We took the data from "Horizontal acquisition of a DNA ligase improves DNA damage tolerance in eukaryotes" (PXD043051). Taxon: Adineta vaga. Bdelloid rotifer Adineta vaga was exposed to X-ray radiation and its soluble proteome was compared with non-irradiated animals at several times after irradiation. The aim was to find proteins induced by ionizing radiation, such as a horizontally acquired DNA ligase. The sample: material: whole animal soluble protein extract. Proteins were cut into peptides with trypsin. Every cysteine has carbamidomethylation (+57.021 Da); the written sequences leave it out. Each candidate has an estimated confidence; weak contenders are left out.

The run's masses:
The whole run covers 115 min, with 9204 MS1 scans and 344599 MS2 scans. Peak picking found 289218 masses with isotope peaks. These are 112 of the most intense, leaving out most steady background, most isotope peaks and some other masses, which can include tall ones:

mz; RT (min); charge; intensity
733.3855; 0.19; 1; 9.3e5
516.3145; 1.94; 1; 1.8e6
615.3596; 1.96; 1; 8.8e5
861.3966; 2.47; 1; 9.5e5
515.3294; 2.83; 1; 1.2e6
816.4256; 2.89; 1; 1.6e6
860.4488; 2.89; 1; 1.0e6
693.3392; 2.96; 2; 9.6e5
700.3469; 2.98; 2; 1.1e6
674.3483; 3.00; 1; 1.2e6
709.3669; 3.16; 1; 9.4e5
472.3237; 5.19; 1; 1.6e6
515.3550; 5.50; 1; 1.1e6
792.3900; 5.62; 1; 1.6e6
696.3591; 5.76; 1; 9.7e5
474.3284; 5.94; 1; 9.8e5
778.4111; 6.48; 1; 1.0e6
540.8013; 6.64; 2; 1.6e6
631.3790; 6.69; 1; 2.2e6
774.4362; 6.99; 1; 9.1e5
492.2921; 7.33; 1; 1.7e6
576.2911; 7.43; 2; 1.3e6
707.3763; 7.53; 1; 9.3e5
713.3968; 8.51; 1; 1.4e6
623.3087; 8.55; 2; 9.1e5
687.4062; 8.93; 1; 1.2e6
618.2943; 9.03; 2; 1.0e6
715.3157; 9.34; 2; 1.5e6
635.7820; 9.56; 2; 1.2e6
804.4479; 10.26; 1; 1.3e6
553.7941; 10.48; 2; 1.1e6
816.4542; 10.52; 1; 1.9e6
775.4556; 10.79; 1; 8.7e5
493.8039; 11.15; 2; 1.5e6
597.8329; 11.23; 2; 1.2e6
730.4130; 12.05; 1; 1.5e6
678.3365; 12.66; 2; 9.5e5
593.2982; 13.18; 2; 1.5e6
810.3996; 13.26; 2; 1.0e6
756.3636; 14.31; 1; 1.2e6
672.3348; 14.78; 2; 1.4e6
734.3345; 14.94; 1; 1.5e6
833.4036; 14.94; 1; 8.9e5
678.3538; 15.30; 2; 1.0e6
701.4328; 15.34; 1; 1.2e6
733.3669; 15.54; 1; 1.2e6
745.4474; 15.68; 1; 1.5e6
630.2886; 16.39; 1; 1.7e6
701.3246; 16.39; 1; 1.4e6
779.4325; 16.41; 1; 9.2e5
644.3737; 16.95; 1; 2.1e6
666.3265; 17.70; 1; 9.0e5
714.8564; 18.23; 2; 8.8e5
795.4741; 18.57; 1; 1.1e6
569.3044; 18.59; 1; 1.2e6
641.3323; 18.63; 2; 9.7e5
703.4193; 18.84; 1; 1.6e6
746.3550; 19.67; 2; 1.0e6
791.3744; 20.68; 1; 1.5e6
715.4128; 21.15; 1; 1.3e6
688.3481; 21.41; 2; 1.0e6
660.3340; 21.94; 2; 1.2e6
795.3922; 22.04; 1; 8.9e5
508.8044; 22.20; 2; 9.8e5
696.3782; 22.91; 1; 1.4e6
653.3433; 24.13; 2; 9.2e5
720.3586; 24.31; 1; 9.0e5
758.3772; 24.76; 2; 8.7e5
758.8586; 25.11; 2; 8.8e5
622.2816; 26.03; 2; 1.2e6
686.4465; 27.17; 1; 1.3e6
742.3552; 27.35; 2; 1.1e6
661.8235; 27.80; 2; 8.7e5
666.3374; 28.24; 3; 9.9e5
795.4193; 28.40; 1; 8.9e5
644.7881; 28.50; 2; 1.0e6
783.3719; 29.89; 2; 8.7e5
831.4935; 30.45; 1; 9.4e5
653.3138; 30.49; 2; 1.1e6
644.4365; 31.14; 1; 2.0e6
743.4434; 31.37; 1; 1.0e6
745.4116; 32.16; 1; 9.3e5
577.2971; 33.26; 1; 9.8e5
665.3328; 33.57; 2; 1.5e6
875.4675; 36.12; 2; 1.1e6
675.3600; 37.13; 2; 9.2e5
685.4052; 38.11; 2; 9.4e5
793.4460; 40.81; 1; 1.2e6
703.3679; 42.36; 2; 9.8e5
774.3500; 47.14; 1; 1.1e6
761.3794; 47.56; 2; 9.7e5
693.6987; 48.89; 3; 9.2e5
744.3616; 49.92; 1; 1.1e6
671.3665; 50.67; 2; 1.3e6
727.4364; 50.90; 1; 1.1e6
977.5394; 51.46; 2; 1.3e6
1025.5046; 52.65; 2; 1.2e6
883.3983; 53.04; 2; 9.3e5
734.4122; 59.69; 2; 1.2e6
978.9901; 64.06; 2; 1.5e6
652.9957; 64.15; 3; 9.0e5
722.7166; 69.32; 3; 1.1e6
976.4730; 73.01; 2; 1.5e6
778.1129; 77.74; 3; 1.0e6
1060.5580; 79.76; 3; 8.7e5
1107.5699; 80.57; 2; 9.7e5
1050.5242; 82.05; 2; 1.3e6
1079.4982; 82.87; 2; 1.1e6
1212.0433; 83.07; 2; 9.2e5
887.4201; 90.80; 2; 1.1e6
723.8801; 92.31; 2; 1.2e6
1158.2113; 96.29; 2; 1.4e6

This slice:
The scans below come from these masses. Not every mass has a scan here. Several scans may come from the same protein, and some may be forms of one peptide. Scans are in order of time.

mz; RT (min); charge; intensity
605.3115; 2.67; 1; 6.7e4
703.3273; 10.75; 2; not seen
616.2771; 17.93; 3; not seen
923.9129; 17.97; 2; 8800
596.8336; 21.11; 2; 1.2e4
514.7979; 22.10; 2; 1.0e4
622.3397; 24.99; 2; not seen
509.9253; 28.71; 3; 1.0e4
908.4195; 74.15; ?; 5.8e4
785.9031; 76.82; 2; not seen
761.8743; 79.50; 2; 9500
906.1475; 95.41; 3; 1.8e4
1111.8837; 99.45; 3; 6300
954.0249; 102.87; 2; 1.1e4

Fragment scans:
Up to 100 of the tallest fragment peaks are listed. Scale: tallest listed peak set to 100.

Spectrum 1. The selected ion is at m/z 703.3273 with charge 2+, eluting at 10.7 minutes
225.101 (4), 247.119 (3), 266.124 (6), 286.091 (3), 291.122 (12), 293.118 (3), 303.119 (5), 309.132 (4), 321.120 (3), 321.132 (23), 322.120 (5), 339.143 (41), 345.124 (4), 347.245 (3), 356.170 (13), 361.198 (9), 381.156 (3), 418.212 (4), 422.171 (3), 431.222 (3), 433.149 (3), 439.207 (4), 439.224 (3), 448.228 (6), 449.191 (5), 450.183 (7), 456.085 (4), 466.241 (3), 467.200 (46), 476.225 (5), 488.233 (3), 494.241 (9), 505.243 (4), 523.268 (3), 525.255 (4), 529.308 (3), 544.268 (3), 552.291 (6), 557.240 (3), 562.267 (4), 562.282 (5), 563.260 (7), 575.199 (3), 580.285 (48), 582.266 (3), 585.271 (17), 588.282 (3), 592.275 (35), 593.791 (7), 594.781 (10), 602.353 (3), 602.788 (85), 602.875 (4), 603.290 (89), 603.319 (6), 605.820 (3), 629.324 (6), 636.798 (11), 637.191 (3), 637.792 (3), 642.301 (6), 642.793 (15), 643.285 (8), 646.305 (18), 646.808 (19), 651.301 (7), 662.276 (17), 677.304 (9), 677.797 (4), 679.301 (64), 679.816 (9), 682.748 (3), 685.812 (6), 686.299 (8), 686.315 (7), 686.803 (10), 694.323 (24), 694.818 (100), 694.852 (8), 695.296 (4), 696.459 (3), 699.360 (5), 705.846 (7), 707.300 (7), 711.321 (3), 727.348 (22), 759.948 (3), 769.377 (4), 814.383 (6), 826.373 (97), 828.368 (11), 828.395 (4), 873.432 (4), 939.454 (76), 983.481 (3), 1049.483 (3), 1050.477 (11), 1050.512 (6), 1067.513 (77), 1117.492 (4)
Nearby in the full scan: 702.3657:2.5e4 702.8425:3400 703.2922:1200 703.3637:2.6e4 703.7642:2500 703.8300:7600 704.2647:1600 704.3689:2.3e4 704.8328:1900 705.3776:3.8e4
Fragment matches:
y3 418.212
y4 505.243
y5 592.275
y6 679.301
y7 826.373
y8 939.454
y9 1067.513
y10²⁺ 602.788
y11²⁺ 646.305
b3 339.143
b4 467.200
b5 580.285
b6 727.348
b7 814.383
y6-NH3 662.276
y9-H2O 1049.483
y9-NH3 1050.477
y9-H2O²⁺ 525.255
y10-H2O²⁺ 593.791
y11-NH3²⁺ 637.792
b3-H2O 321.132
b3-NH3 322.120
b4-H2O 449.191
b5-H2O 562.267
b5-NH3 563.260
a4 439.207
a5 552.291
a6 699.360
precursor-H2O²⁺ 694.323
precursor-NH3²⁺ 694.818
internal SH 225.101
internal HQ 266.124
internal SHQL 466.241
y10²⁺ M+1 603.290
y11²⁺ M+1 646.808
Proposed peptide: NSHQLFSSSQDR - secure, 99%
From: a variant or close relative of U3 small nucleolar RNA-interacting protein 2 (XAT740_LOCUS52427, A0A816DCZ4, Adineta ricciae)

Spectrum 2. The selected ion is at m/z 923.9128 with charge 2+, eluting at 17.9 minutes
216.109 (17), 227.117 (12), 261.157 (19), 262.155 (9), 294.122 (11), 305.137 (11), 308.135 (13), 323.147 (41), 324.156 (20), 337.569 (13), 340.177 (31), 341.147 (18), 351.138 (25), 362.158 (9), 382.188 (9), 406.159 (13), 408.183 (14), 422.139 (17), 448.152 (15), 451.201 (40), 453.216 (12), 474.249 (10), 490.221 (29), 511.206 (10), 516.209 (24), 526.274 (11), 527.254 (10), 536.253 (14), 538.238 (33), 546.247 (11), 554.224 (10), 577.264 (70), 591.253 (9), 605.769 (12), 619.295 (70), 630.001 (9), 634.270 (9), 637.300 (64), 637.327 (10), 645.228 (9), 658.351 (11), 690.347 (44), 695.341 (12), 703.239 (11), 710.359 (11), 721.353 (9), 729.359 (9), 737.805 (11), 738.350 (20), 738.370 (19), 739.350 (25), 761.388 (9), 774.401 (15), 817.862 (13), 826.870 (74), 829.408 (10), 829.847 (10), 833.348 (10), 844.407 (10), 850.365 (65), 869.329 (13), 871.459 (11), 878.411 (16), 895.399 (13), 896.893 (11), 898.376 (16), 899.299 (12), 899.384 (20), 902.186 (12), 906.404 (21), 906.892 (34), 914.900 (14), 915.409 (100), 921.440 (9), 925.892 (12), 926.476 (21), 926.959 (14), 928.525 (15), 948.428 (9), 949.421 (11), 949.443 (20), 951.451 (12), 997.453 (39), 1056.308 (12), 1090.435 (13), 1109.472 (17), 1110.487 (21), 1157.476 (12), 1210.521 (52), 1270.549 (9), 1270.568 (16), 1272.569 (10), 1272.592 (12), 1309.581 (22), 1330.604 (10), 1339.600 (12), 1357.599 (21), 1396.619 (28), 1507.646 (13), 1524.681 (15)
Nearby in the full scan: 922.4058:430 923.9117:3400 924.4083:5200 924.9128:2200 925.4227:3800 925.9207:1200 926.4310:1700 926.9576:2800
Fragment matches:
y2 261.157
y4 490.221
y5 577.264
y6 690.347
y7 850.365
y8 949.443
y9 1109.472
y10 1210.521
y10²⁺ 605.769
y11 1309.581
y12 1396.619
y13 1524.681
y14²⁺ 826.870
y15²⁺ 895.399
b3 323.147
b4 451.201
b5 538.238
b6 637.300
b7 738.350
b8 898.376
b9 997.453
b10 1157.476
b11 1270.568
b12 1357.599
y7-NH3 833.348
y13-NH3 1507.646
y14-H2O²⁺ 817.862
b3-H2O 305.137
b6-H2O 619.295
b12-H2O 1339.600
a7 710.359
precursor-H2O²⁺ 914.900
precursor-NH3²⁺ 915.409
Proposed peptide: GHQQSVTCVCISNDNK - secure, 99%
From: U3 small nucleolar RNA-interacting protein 2 (XAT740_LOCUS52427, A0A816DCZ4, Adineta ricciae)

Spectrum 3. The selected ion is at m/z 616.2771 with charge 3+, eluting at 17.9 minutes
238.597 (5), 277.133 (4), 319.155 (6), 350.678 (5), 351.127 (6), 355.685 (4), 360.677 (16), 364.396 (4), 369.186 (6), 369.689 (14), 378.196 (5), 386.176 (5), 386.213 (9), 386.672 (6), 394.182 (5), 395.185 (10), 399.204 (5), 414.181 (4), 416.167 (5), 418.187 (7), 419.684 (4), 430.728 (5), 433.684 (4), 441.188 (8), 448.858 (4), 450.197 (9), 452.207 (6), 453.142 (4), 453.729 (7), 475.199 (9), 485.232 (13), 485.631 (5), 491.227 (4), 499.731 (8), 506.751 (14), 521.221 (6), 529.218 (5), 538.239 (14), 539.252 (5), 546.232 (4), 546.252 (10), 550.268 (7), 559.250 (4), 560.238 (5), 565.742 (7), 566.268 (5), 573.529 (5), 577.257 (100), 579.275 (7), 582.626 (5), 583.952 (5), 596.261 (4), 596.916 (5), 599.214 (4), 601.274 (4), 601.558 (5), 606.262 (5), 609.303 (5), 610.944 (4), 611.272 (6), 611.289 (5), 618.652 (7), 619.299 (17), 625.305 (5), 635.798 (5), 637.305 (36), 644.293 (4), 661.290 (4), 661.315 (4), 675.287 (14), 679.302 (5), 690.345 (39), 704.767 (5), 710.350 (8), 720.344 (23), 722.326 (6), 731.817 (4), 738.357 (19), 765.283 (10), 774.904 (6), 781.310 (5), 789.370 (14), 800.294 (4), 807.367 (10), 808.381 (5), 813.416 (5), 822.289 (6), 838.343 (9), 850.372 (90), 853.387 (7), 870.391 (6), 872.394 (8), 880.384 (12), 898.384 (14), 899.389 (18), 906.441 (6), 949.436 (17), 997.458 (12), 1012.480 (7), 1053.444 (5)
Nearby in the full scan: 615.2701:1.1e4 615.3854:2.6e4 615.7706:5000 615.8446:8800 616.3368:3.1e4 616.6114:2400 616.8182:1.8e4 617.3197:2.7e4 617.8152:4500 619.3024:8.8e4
Same neutral mass as scan 2, in a different charge state and at about the same time. Recurring here: scan 2's b6, b7, b8, b9, y5, y6, y7 and y8.
Fragment matches:
y5 577.257
y6 690.345
y7 850.372
y8 949.436
b5 538.239
b6 637.305
b6²⁺ 319.155
b7 738.357
b8 898.384
b9 997.458
b11²⁺ 635.798
b12²⁺ 679.302
y5-H2O 559.250
y5-NH3 560.238
y9-H2O²⁺ 546.232
b6-H2O 619.299
b7-H2O 720.344
b7-H2O²⁺ 360.677
b8-H2O 880.384
b8-NH3²⁺ 441.188
a8 870.391
internal HQQ 394.182
internal CISN 475.199
Proposed peptide: GHQQSVTCVCISNDNK - secure, 99%
From: U3 small nucleolar RNA-interacting protein 2 (XAT740_LOCUS52427, A0A816DCZ4, Adineta ricciae)

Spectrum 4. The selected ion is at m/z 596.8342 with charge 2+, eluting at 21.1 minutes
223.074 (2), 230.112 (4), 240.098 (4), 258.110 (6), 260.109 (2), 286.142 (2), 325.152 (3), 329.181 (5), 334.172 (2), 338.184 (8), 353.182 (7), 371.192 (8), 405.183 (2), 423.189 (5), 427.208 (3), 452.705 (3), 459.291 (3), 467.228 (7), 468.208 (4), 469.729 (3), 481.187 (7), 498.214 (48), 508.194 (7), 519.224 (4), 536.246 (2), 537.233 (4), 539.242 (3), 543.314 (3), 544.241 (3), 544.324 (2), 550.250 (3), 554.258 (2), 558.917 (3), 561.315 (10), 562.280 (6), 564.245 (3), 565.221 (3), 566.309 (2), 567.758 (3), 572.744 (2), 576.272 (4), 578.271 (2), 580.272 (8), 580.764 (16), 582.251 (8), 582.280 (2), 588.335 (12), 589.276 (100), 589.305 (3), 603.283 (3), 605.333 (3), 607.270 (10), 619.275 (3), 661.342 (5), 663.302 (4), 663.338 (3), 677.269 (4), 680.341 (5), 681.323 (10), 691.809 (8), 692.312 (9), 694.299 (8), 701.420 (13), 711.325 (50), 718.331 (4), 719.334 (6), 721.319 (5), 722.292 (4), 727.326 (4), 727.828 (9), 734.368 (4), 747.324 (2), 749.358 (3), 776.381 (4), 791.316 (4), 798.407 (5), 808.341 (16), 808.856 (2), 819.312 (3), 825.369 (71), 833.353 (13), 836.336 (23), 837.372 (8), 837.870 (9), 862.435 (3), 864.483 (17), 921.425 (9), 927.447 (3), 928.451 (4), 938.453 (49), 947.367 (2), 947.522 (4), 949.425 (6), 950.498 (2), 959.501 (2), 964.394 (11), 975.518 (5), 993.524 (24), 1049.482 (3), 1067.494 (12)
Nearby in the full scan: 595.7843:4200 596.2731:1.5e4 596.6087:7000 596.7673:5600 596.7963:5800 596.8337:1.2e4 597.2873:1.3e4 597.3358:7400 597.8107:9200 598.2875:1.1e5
Fragment matches:
y4 459.291
y5 588.335
y6 701.420
y7 864.483
y8 993.524
y9²⁺ 561.315
b3 329.181
b5 605.333
b6 734.368
b7 862.435
b8 975.518
a8 947.522
Proposed peptide: AKEYIEQIAK - probable, 90%
From: U3 small nucleolar RNA-interacting protein 2 (XAT740_LOCUS52427, A0A816DCZ4, Adineta ricciae)

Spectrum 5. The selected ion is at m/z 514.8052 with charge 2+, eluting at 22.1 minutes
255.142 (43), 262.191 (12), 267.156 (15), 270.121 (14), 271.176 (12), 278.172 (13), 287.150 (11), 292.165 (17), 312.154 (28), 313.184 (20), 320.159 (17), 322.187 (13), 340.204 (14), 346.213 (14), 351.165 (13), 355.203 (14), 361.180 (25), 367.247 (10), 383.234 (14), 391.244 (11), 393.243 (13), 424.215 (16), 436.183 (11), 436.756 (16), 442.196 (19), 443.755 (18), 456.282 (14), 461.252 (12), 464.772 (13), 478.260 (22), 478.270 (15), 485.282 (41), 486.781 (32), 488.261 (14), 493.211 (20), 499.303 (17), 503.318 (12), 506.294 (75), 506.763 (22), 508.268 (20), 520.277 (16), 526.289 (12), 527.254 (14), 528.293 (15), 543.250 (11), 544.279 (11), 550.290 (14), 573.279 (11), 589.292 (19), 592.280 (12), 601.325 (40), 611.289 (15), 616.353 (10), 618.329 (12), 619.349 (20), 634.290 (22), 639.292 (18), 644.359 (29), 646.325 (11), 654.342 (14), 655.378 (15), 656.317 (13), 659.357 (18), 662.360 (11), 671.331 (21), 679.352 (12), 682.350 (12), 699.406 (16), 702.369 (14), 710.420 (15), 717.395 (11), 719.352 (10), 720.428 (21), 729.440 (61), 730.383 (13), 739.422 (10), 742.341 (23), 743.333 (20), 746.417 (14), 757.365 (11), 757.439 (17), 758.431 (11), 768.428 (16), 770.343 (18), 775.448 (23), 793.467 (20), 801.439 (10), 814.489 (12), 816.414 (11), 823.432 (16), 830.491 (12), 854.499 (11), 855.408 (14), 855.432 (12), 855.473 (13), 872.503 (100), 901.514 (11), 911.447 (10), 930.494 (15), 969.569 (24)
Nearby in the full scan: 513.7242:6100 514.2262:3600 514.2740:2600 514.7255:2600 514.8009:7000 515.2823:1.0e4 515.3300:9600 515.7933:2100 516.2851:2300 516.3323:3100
Fragment matches:
y4 499.303
y5 662.360
y6 775.448
y7 872.503
y7²⁺ 436.756
b3 367.247
b5 644.359
b6 757.439
b7 854.499
y2-NH3 255.142
y6-NH3 758.431
y7-NH3 855.473
b6-H2O 739.422
a6 729.440
precursor-NH3²⁺ 506.294
Proposed peptide: RPLYNLPR - probable, 95%
From: U3 small nucleolar RNA-interacting protein 2 (XAT740_LOCUS52427, A0A816DCZ4, Adineta ricciae)

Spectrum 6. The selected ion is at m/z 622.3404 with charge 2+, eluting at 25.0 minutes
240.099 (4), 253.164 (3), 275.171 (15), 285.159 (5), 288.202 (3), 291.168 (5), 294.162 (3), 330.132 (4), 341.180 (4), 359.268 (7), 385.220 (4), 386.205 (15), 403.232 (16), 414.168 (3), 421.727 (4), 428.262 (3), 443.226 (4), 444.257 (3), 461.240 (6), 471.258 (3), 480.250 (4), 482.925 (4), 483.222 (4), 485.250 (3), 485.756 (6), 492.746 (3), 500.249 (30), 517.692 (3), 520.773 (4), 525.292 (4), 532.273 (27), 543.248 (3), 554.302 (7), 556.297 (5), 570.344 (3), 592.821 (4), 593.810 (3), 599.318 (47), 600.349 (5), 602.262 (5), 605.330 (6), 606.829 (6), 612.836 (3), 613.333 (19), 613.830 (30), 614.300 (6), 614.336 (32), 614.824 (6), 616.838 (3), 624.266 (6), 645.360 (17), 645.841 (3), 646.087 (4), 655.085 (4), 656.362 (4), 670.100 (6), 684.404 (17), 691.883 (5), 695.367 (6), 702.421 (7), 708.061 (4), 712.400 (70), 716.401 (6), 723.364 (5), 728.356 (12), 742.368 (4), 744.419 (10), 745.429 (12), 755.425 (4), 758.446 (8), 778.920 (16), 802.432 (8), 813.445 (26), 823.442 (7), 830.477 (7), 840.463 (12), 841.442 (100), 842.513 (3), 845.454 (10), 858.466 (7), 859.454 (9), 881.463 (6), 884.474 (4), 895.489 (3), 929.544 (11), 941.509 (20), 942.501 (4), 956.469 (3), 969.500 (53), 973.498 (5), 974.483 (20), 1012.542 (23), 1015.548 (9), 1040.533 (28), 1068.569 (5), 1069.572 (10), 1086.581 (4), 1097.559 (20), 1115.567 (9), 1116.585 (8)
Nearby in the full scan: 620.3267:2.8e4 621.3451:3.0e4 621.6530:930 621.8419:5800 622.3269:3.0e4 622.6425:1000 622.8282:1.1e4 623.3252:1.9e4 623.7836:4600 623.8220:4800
Fragment matches:
y3 275.171
y4 403.232
y5 532.273
y6 645.360
y7 744.419
y8 859.454
y9 974.483
b3 385.220
b4 500.249
b5 599.318
b6 712.400
b7 841.442
b8 969.500
b8²⁺ 485.250
b9 1040.533
b9²⁺ 520.773
b10 1097.559
y4-NH3 386.205
y9-H2O 956.469
b2-NH3 253.164
b4-NH3 483.222
b6-NH3 695.367
b7-H2O 823.442
a6 684.404
a7 813.445
a8 941.509
a9 1012.542
precursor-H2O²⁺ 613.333
precursor-NH3²⁺ 613.830
internal DDV 330.132
precursor-NH3²⁺ M+1 614.336
Proposed peptide: LRDDVLEQAGK - secure, 99%
From: U3 small nucleolar RNA-interacting protein 2 (XAT740_LOCUS52427, A0A816DCZ4, Adineta ricciae)

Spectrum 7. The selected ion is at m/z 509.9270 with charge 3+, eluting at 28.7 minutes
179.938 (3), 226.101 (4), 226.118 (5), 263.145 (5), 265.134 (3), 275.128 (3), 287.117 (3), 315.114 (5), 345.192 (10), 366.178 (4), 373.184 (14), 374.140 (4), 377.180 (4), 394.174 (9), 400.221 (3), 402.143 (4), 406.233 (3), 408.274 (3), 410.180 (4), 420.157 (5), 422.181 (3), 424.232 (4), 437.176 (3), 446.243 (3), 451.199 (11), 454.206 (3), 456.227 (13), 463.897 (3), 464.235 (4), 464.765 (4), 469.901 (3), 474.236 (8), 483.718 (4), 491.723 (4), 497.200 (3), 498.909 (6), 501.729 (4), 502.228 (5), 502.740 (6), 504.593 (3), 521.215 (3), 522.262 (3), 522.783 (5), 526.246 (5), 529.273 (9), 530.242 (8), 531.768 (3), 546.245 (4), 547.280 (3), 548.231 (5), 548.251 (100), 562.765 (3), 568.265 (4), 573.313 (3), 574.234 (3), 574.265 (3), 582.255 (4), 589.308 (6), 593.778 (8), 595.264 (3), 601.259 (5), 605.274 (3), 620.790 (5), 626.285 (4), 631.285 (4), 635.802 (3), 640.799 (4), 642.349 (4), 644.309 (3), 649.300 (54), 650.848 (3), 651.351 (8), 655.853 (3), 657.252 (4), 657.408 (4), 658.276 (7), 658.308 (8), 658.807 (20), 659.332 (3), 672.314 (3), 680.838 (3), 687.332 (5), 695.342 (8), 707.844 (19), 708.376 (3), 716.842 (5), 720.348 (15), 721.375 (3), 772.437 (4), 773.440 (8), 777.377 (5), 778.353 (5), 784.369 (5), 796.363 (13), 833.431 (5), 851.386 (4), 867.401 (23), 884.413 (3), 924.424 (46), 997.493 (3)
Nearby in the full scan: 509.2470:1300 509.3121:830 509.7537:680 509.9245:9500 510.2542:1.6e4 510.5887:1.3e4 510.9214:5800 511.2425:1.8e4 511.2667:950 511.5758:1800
Fragment matches:
y5 589.308
y6 720.348
y7 833.431
y9²⁺ 529.273
y10²⁺ 593.778
y11²⁺ 658.308
y12²⁺ 707.844
b6 695.342
y4-H2O 424.232
y11-H2O²⁺ 649.300
Proposed peptide: IVEESHLMFTGHK - secure, 99%
From: a variant or close relative of U3 small nucleolar RNA-interacting protein 2 (XAT740_LOCUS52427, A0A816DCZ4, Adineta ricciae)

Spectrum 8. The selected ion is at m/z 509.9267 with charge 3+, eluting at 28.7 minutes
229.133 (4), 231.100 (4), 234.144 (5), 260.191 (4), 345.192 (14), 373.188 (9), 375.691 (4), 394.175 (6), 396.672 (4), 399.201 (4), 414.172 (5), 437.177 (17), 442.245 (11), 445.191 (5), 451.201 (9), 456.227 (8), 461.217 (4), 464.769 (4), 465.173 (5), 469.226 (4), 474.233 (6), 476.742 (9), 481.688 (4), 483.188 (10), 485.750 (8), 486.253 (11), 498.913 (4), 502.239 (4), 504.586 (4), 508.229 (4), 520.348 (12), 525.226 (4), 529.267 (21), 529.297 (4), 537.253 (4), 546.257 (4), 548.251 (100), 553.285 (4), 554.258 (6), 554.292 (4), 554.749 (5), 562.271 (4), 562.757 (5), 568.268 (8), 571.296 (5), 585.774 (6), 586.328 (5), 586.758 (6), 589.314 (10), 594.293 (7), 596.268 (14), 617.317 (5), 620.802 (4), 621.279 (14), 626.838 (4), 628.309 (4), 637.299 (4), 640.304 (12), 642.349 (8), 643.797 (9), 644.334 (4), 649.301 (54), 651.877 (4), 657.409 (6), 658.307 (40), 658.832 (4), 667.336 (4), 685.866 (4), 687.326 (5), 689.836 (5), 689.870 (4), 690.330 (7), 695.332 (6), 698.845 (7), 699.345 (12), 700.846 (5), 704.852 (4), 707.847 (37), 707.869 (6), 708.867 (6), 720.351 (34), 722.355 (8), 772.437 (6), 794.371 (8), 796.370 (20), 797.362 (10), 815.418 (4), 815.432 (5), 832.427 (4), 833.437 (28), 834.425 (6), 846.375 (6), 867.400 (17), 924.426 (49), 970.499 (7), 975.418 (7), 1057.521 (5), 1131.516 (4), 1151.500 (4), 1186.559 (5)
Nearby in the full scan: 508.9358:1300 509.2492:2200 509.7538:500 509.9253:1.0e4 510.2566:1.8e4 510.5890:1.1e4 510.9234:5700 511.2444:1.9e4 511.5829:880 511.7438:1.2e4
Same precursor as scan 7 and at about the same time. The peaks in common include that scan's b6, y5, y6, y7, y9²⁺, y11²⁺ and y12²⁺.
Fragment matches:
y4 442.245
y5 589.314
y6 720.351
y7 833.437
y8 970.499
y8²⁺ 485.750
y9 1057.521
y9²⁺ 529.267
y10 1186.559
y11²⁺ 658.307
y12²⁺ 707.847
b6 695.332
b10²⁺ 594.293
y5-H2O 571.296
y7-H2O 815.418
y8-H2O²⁺ 476.742
y11-H2O²⁺ 649.301
y12-H2O²⁺ 698.845
internal VEES 445.191
internal SHLM 469.226
Proposed peptide: IVEESHLMFTGHK - secure, 99%
From: a variant or close relative of U3 small nucleolar RNA-interacting protein 2 (XAT740_LOCUS52427, A0A816DCZ4, Adineta ricciae)

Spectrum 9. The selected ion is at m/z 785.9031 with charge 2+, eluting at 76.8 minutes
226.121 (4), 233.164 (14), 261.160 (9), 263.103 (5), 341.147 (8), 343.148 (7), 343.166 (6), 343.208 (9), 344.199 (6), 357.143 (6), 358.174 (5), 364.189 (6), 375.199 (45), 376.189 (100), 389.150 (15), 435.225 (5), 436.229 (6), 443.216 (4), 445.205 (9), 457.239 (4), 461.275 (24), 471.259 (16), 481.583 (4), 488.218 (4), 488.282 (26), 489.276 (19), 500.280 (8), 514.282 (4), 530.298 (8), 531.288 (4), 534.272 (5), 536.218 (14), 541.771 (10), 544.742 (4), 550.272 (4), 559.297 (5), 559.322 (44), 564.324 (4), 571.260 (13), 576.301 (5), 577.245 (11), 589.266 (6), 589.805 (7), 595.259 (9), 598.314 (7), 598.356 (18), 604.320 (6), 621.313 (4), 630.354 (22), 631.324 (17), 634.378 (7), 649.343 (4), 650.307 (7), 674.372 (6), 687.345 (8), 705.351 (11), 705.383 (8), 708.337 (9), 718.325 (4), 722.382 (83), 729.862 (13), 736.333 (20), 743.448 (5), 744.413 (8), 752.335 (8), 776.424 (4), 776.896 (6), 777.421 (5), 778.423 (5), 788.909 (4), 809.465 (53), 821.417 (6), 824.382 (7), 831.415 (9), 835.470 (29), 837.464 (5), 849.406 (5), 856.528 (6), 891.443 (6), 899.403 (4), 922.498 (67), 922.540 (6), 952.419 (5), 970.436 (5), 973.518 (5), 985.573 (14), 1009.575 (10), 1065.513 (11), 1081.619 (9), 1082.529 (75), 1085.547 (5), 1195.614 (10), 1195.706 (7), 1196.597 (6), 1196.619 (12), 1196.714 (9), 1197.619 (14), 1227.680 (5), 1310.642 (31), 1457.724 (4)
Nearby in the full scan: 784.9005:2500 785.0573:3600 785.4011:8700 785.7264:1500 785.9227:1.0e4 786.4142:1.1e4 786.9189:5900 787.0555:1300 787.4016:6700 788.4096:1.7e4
Fragment matches:
y3 375.199
y4 488.282
y5 559.322
y6 722.382
y7 835.470
y8 922.498
y9 1082.529
y9²⁺ 541.771
y10 1195.614
y10²⁺ 598.314
y12 1457.724
b2 261.160
b3 376.189
b4 489.276
b6 736.333
b7 849.406
b10 1196.597
b11 1310.642
y6-NH3 705.351
y10-NH3²⁺ 589.805
b3-H2O 358.174
b4-H2O 471.259
b6-H2O 718.325
b7-H2O 831.415
b9-H2O 1065.513
a2 233.164
a4 461.275
a6 708.337
a7 821.417
precursor-H2O²⁺ 776.896
internal FD 263.103
internal SLY 364.189
internal DIC 389.150
internal SLYA 435.225
internal FDIC 536.218
y10 M+1 1196.619
y10 M+2 1197.619
Proposed peptide: IFDICSLYAINNK - uncertain, 50% / LFDICSLYAINNK - uncertain, 50%
Mass alone cannot separate the I and L versions.
From: Uncharacterized protein (XAT740_LOCUS48008, A0A816AY27, Adineta ricciae)

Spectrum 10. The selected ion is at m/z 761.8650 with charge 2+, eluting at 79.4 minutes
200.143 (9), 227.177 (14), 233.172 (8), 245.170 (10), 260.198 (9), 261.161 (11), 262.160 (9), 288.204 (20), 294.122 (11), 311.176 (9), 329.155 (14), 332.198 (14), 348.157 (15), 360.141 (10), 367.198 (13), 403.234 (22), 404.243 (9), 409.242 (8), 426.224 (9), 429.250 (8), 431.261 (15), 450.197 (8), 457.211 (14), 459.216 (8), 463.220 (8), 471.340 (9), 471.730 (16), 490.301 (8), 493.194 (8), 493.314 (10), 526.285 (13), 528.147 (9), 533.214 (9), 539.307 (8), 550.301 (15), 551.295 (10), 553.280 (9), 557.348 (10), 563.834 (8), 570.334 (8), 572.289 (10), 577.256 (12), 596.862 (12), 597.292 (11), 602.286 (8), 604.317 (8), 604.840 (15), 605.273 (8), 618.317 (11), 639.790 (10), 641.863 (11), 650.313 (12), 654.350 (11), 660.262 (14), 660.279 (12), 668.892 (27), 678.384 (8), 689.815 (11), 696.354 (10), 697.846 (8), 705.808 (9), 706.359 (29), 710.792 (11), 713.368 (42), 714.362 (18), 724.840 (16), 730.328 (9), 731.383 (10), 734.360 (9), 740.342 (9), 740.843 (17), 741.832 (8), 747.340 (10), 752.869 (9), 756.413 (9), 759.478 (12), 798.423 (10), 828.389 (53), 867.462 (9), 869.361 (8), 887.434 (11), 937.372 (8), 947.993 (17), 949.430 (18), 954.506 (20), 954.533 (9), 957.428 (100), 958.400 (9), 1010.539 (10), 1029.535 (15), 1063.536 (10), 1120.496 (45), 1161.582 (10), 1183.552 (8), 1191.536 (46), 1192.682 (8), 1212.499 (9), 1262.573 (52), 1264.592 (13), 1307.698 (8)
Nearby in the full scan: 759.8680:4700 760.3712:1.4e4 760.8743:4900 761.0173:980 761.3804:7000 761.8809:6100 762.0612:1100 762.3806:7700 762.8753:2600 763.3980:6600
Fragment matches:
y2 288.204
y4 550.301
y5 713.368
y6 828.389
y7 957.428
y9 1191.536
y10 1262.573
b2 261.161
b3 332.198
b4 403.234
b9 1120.496
precursor-H2O²⁺ 752.869
Proposed peptide: FLAAYEDYFN[Deamidated]LR - probable, 95%
From: Uncharacterized protein (XAT740_LOCUS48008, A0A816AY27, Adineta ricciae)

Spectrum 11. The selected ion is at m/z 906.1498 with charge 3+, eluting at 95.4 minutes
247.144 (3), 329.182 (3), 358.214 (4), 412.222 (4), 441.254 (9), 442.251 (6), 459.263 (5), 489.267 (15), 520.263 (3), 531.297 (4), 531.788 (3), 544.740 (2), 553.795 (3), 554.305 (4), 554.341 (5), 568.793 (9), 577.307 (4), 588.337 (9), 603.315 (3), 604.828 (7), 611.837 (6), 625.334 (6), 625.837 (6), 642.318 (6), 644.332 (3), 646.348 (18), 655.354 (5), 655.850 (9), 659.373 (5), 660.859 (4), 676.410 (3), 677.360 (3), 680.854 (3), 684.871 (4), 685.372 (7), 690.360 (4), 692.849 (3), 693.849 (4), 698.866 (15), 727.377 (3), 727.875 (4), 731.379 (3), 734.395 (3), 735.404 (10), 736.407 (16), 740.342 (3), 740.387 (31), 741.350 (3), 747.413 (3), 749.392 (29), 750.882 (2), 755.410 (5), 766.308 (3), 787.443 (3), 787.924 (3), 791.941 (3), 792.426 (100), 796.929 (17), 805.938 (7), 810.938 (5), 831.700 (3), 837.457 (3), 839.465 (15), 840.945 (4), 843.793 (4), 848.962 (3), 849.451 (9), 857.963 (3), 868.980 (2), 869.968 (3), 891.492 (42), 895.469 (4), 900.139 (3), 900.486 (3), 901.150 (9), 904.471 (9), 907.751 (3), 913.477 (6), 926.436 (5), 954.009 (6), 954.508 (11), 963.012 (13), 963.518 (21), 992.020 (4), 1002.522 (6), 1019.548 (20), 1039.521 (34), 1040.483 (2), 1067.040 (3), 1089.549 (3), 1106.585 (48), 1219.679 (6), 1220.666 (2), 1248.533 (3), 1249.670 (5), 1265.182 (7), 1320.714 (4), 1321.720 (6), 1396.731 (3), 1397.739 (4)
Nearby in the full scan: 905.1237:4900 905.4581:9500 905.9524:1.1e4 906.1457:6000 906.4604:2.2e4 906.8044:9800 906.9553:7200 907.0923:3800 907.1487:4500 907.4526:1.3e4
Fragment matches:
y4 489.267
y5 588.337
y6 735.404
y7 792.426
y8 891.492
y9 1019.548
y10 1106.585
y10²⁺ 553.795
y11 1219.679
y12 1320.714
y12²⁺ 660.859
y13²⁺ 734.395
y15²⁺ 839.465
b8 926.436
b9 1039.521
b9²⁺ 520.263
b10²⁺ 568.793
b11 1249.670
b11²⁺ 625.334
b12 1396.731
b12²⁺ 698.866
b13²⁺ 749.392
b14²⁺ 805.938
b15²⁺ 849.451
b16²⁺ 913.477
b17²⁺ 963.012
y9-NH3 1002.522
y10-NH3 1089.549
b12-NH3²⁺ 690.360
b13-H2O²⁺ 740.387
b14-H2O²⁺ 796.929
b15-NH3²⁺ 840.945
b16-H2O²⁺ 904.471
b17-H2O²⁺ 954.009
b17-NH3²⁺ 954.508
precursor-H2O³⁺ 900.139
precursor-NH3³⁺ 900.486
internal FV 247.144
internal ISQ 329.182
internal PLF 358.214
internal PLFT 459.263
internal PLFTIS 659.373
b11²⁺ M+1 625.837
b17²⁺ M+1 963.518
y12 M+1 1321.720
b12 M+1 1397.739
Proposed peptide: STPEFNHLIPLFTISQVGFVNDLK - secure, 99%
From: U3 small nucleolar RNA-interacting protein 2 (XAT740_LOCUS52427, A0A816DCZ4, Adineta ricciae)

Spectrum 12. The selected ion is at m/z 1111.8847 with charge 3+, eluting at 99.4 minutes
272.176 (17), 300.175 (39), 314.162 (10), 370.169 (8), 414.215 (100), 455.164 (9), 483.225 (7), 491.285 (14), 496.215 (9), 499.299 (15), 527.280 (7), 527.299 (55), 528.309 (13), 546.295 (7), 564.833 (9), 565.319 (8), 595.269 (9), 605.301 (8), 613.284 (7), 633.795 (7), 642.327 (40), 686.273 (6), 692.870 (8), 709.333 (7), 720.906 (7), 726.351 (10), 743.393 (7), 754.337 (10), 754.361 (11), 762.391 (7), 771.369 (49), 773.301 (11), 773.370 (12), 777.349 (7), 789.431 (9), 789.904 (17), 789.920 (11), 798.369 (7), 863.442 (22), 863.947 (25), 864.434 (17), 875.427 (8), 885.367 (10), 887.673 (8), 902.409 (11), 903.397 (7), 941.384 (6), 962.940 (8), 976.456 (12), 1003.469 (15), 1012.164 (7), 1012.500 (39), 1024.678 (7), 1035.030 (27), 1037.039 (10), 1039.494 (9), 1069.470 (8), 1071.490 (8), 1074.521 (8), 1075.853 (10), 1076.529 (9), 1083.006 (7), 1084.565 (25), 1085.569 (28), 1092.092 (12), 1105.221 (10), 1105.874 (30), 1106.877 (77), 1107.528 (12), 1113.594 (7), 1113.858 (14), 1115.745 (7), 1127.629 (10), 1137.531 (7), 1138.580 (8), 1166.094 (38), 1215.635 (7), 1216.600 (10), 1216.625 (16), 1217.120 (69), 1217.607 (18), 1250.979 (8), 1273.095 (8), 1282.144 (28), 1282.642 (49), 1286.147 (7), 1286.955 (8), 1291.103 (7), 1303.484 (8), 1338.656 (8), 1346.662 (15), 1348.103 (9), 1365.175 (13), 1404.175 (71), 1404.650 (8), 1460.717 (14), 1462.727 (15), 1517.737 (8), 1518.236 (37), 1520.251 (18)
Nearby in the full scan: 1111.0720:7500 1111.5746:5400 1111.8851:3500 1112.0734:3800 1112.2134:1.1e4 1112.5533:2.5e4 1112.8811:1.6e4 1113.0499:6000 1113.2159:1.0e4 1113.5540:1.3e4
Fragment matches:
y7 789.431
y10 1127.629
y12²⁺ 692.870
y14²⁺ 789.904
y15²⁺ 863.442
y18²⁺ 1035.030
y19²⁺ 1084.565
y20²⁺ 1166.094
y21²⁺ 1216.625
y22²⁺ 1282.144
y23²⁺ 1346.662
y24²⁺ 1404.175
y25²⁺ 1460.717
y26²⁺ 1517.737
y26³⁺ 1012.164
b2 300.175
b3 414.215
b4 527.299
b5 642.327
b6 771.369
b7 902.409
b8 1003.469
b17²⁺ 1039.494
b21²⁺ 1273.095
b23²⁺ 1365.175
b6-NH3 754.337
a2 272.176
precursor-H2O³⁺ 1105.874
y15²⁺ M+1 863.947
y22²⁺ M+1 1282.642
Proposed peptide: LWNLDEMTYVETLFGHQEPIQAIDALMR - secure, 99%
From: U3 small nucleolar RNA-interacting protein 2 (XAT740_LOCUS52427, A0A816DCZ4, Adineta ricciae)

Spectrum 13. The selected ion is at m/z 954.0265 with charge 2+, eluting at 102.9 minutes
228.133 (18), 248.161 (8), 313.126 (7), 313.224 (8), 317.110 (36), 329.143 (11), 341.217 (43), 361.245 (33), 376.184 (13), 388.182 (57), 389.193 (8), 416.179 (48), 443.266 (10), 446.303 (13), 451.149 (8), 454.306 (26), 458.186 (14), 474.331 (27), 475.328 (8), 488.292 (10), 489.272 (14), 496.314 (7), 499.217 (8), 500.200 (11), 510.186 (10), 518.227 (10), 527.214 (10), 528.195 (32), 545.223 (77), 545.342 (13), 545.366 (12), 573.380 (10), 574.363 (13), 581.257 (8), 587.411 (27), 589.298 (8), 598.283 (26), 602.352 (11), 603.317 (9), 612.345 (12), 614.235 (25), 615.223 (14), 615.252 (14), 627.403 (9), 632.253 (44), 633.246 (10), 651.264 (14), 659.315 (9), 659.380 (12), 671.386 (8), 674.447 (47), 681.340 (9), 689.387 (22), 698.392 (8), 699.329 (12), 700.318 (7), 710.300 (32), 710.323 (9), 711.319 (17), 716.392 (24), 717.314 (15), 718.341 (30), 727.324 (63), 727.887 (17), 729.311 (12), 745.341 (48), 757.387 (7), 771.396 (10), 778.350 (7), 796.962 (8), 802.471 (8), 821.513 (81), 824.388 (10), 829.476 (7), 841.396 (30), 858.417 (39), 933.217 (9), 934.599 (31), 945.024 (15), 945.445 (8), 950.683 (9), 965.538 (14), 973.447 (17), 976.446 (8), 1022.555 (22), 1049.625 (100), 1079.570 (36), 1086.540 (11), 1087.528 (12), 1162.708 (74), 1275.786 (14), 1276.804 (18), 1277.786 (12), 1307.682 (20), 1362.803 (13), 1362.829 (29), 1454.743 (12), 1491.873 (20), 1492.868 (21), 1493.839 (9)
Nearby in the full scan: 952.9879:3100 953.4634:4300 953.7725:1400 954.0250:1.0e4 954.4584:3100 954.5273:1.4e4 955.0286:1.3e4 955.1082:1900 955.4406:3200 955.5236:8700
Fragment matches:
y2 248.161
y3 361.245
y4 474.331
y5 587.411
y6 674.447
y7 821.513
y8 934.599
y9 1049.625
y10 1162.708
y11 1275.786
y12 1362.829
y13 1491.873
b3 317.110
b4 416.179
b5 545.223
b6 632.253
b7 745.341
b8 858.417
b9 973.447
b10 1086.540
b5-H2O 527.214
b5-NH3 528.195
b6-H2O 614.235
b6-NH3 615.223
b7-H2O 727.324
b8-NH3 841.396
a4 388.182
precursor-H2O²⁺ 945.024
internal DNV 329.143
internal DNVE 458.186
internal IN[Deamidated]IF 489.272
y13 M+1 1492.868
Proposed peptide: SDNVESLIN[Deamidated]IFSLLITK - secure, 99%
From: Uncharacterized protein (XAT740_LOCUS48008, A0A816AY27, Adineta ricciae)

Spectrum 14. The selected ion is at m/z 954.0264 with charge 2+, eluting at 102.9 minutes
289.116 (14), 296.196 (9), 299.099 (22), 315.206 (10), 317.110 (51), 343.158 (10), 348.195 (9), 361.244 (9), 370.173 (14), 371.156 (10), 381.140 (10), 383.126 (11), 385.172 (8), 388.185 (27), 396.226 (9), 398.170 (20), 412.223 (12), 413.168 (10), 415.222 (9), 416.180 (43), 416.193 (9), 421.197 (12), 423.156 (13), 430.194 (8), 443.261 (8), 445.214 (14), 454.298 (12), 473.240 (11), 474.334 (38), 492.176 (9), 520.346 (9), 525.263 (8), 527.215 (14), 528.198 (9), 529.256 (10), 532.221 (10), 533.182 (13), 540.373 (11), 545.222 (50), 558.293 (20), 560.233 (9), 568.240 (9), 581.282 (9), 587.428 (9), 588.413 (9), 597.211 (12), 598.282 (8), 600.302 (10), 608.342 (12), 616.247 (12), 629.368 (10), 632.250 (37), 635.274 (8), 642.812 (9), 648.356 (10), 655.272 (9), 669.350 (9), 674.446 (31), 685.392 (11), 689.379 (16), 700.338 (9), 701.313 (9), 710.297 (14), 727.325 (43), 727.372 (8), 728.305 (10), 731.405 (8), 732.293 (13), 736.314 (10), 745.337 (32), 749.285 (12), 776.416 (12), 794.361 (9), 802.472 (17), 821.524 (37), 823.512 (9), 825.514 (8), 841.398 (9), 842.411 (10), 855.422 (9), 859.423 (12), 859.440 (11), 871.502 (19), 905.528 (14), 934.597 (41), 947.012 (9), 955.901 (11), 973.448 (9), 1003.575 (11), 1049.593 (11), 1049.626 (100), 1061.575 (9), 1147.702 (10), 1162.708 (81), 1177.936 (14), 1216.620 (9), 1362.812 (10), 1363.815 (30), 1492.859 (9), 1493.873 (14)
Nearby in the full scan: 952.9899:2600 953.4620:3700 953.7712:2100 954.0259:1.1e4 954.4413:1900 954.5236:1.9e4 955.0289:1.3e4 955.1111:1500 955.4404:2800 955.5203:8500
The same precursor as scan 13 and at about the same time. Shared peaks include that scan's y3, y4, y6, y7, y8, y9, y10 and y12.
Fragment matches:
y3 361.244
y4 474.334
y6 674.446
y7 821.524
y8 934.597
y9 1049.626
y10 1162.708
y12 1362.812
b3 317.110
b4 416.180
b5 545.222
b6 632.250
b7 745.337
b9 973.448
b3-H2O 299.099
b4-H2O 398.170
b5-H2O 527.215
b5-NH3 528.198
b7-H2O 727.325
b7-NH3 728.305
b8-NH3 841.398
a3 289.116
a4 388.185
internal IFS 348.195
internal NVES 430.194
Proposed peptide: SDNVESLIN[Deamidated]IFSLLITK - secure, 99%
From: Uncharacterized protein (XAT740_LOCUS48008, A0A816AY27, Adineta ricciae)

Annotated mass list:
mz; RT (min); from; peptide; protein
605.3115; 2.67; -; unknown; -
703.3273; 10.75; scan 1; NSHQLFSSSQDR; a variant or close relative of U3 small nucleolar RNA-interacting protein 2 (A0A816DCZ4)
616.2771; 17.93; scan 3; GHQQSVTCVCISNDNK; U3 small nucleolar RNA-interacting protein 2 (A0A816DCZ4)
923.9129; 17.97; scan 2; GHQQSVTCVCISNDNK; U3 small nucleolar RNA-interacting protein 2 (A0A816DCZ4)
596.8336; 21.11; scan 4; AKEYIEQIAK; U3 small nucleolar RNA-interacting protein 2 (A0A816DCZ4)
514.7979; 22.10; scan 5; RPLYNLPR; U3 small nucleolar RNA-interacting protein 2 (A0A816DCZ4)
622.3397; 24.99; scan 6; LRDDVLEQAGK; U3 small nucleolar RNA-interacting protein 2 (A0A816DCZ4)
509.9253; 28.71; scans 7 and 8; IVEESHLMFTGHK; a variant or close relative of U3 small nucleolar RNA-interacting protein 2 (A0A816DCZ4)
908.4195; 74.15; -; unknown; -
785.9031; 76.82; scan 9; IFDICSLYAINNK (I or L uncertain); Uncharacterized protein (A0A816AY27)
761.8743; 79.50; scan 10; FLAAYEDYFN[Deamidated]LR; Uncharacterized protein (A0A816AY27)
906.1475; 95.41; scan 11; STPEFNHLIPLFTISQVGFVNDLK; U3 small nucleolar RNA-interacting protein 2 (A0A816DCZ4)
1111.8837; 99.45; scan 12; LWNLDEMTYVETLFGHQEPIQAIDALMR; U3 small nucleolar RNA-interacting protein 2 (A0A816DCZ4)
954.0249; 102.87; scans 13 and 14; SDNVESLIN[Deamidated]IFSLLITK; Uncharacterized protein (A0A816AY27)

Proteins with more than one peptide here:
- Scans 1, 2, 3, 4, 5, 6, 7, 8, 11 and 12: 8 peptides of U3 small nucleolar RNA-interacting protein 2 (XAT740_LOCUS52427, A0A816DCZ4, Adineta ricciae) or of its close relatives.
- Scans 9, 10, 13 and 14: 3 peptides of Uncharacterized protein (XAT740_LOCUS48008, A0A816AY27, Adineta ricciae). These scans cover residues 163-175, 330-346 and 349-360 of its 431 residues.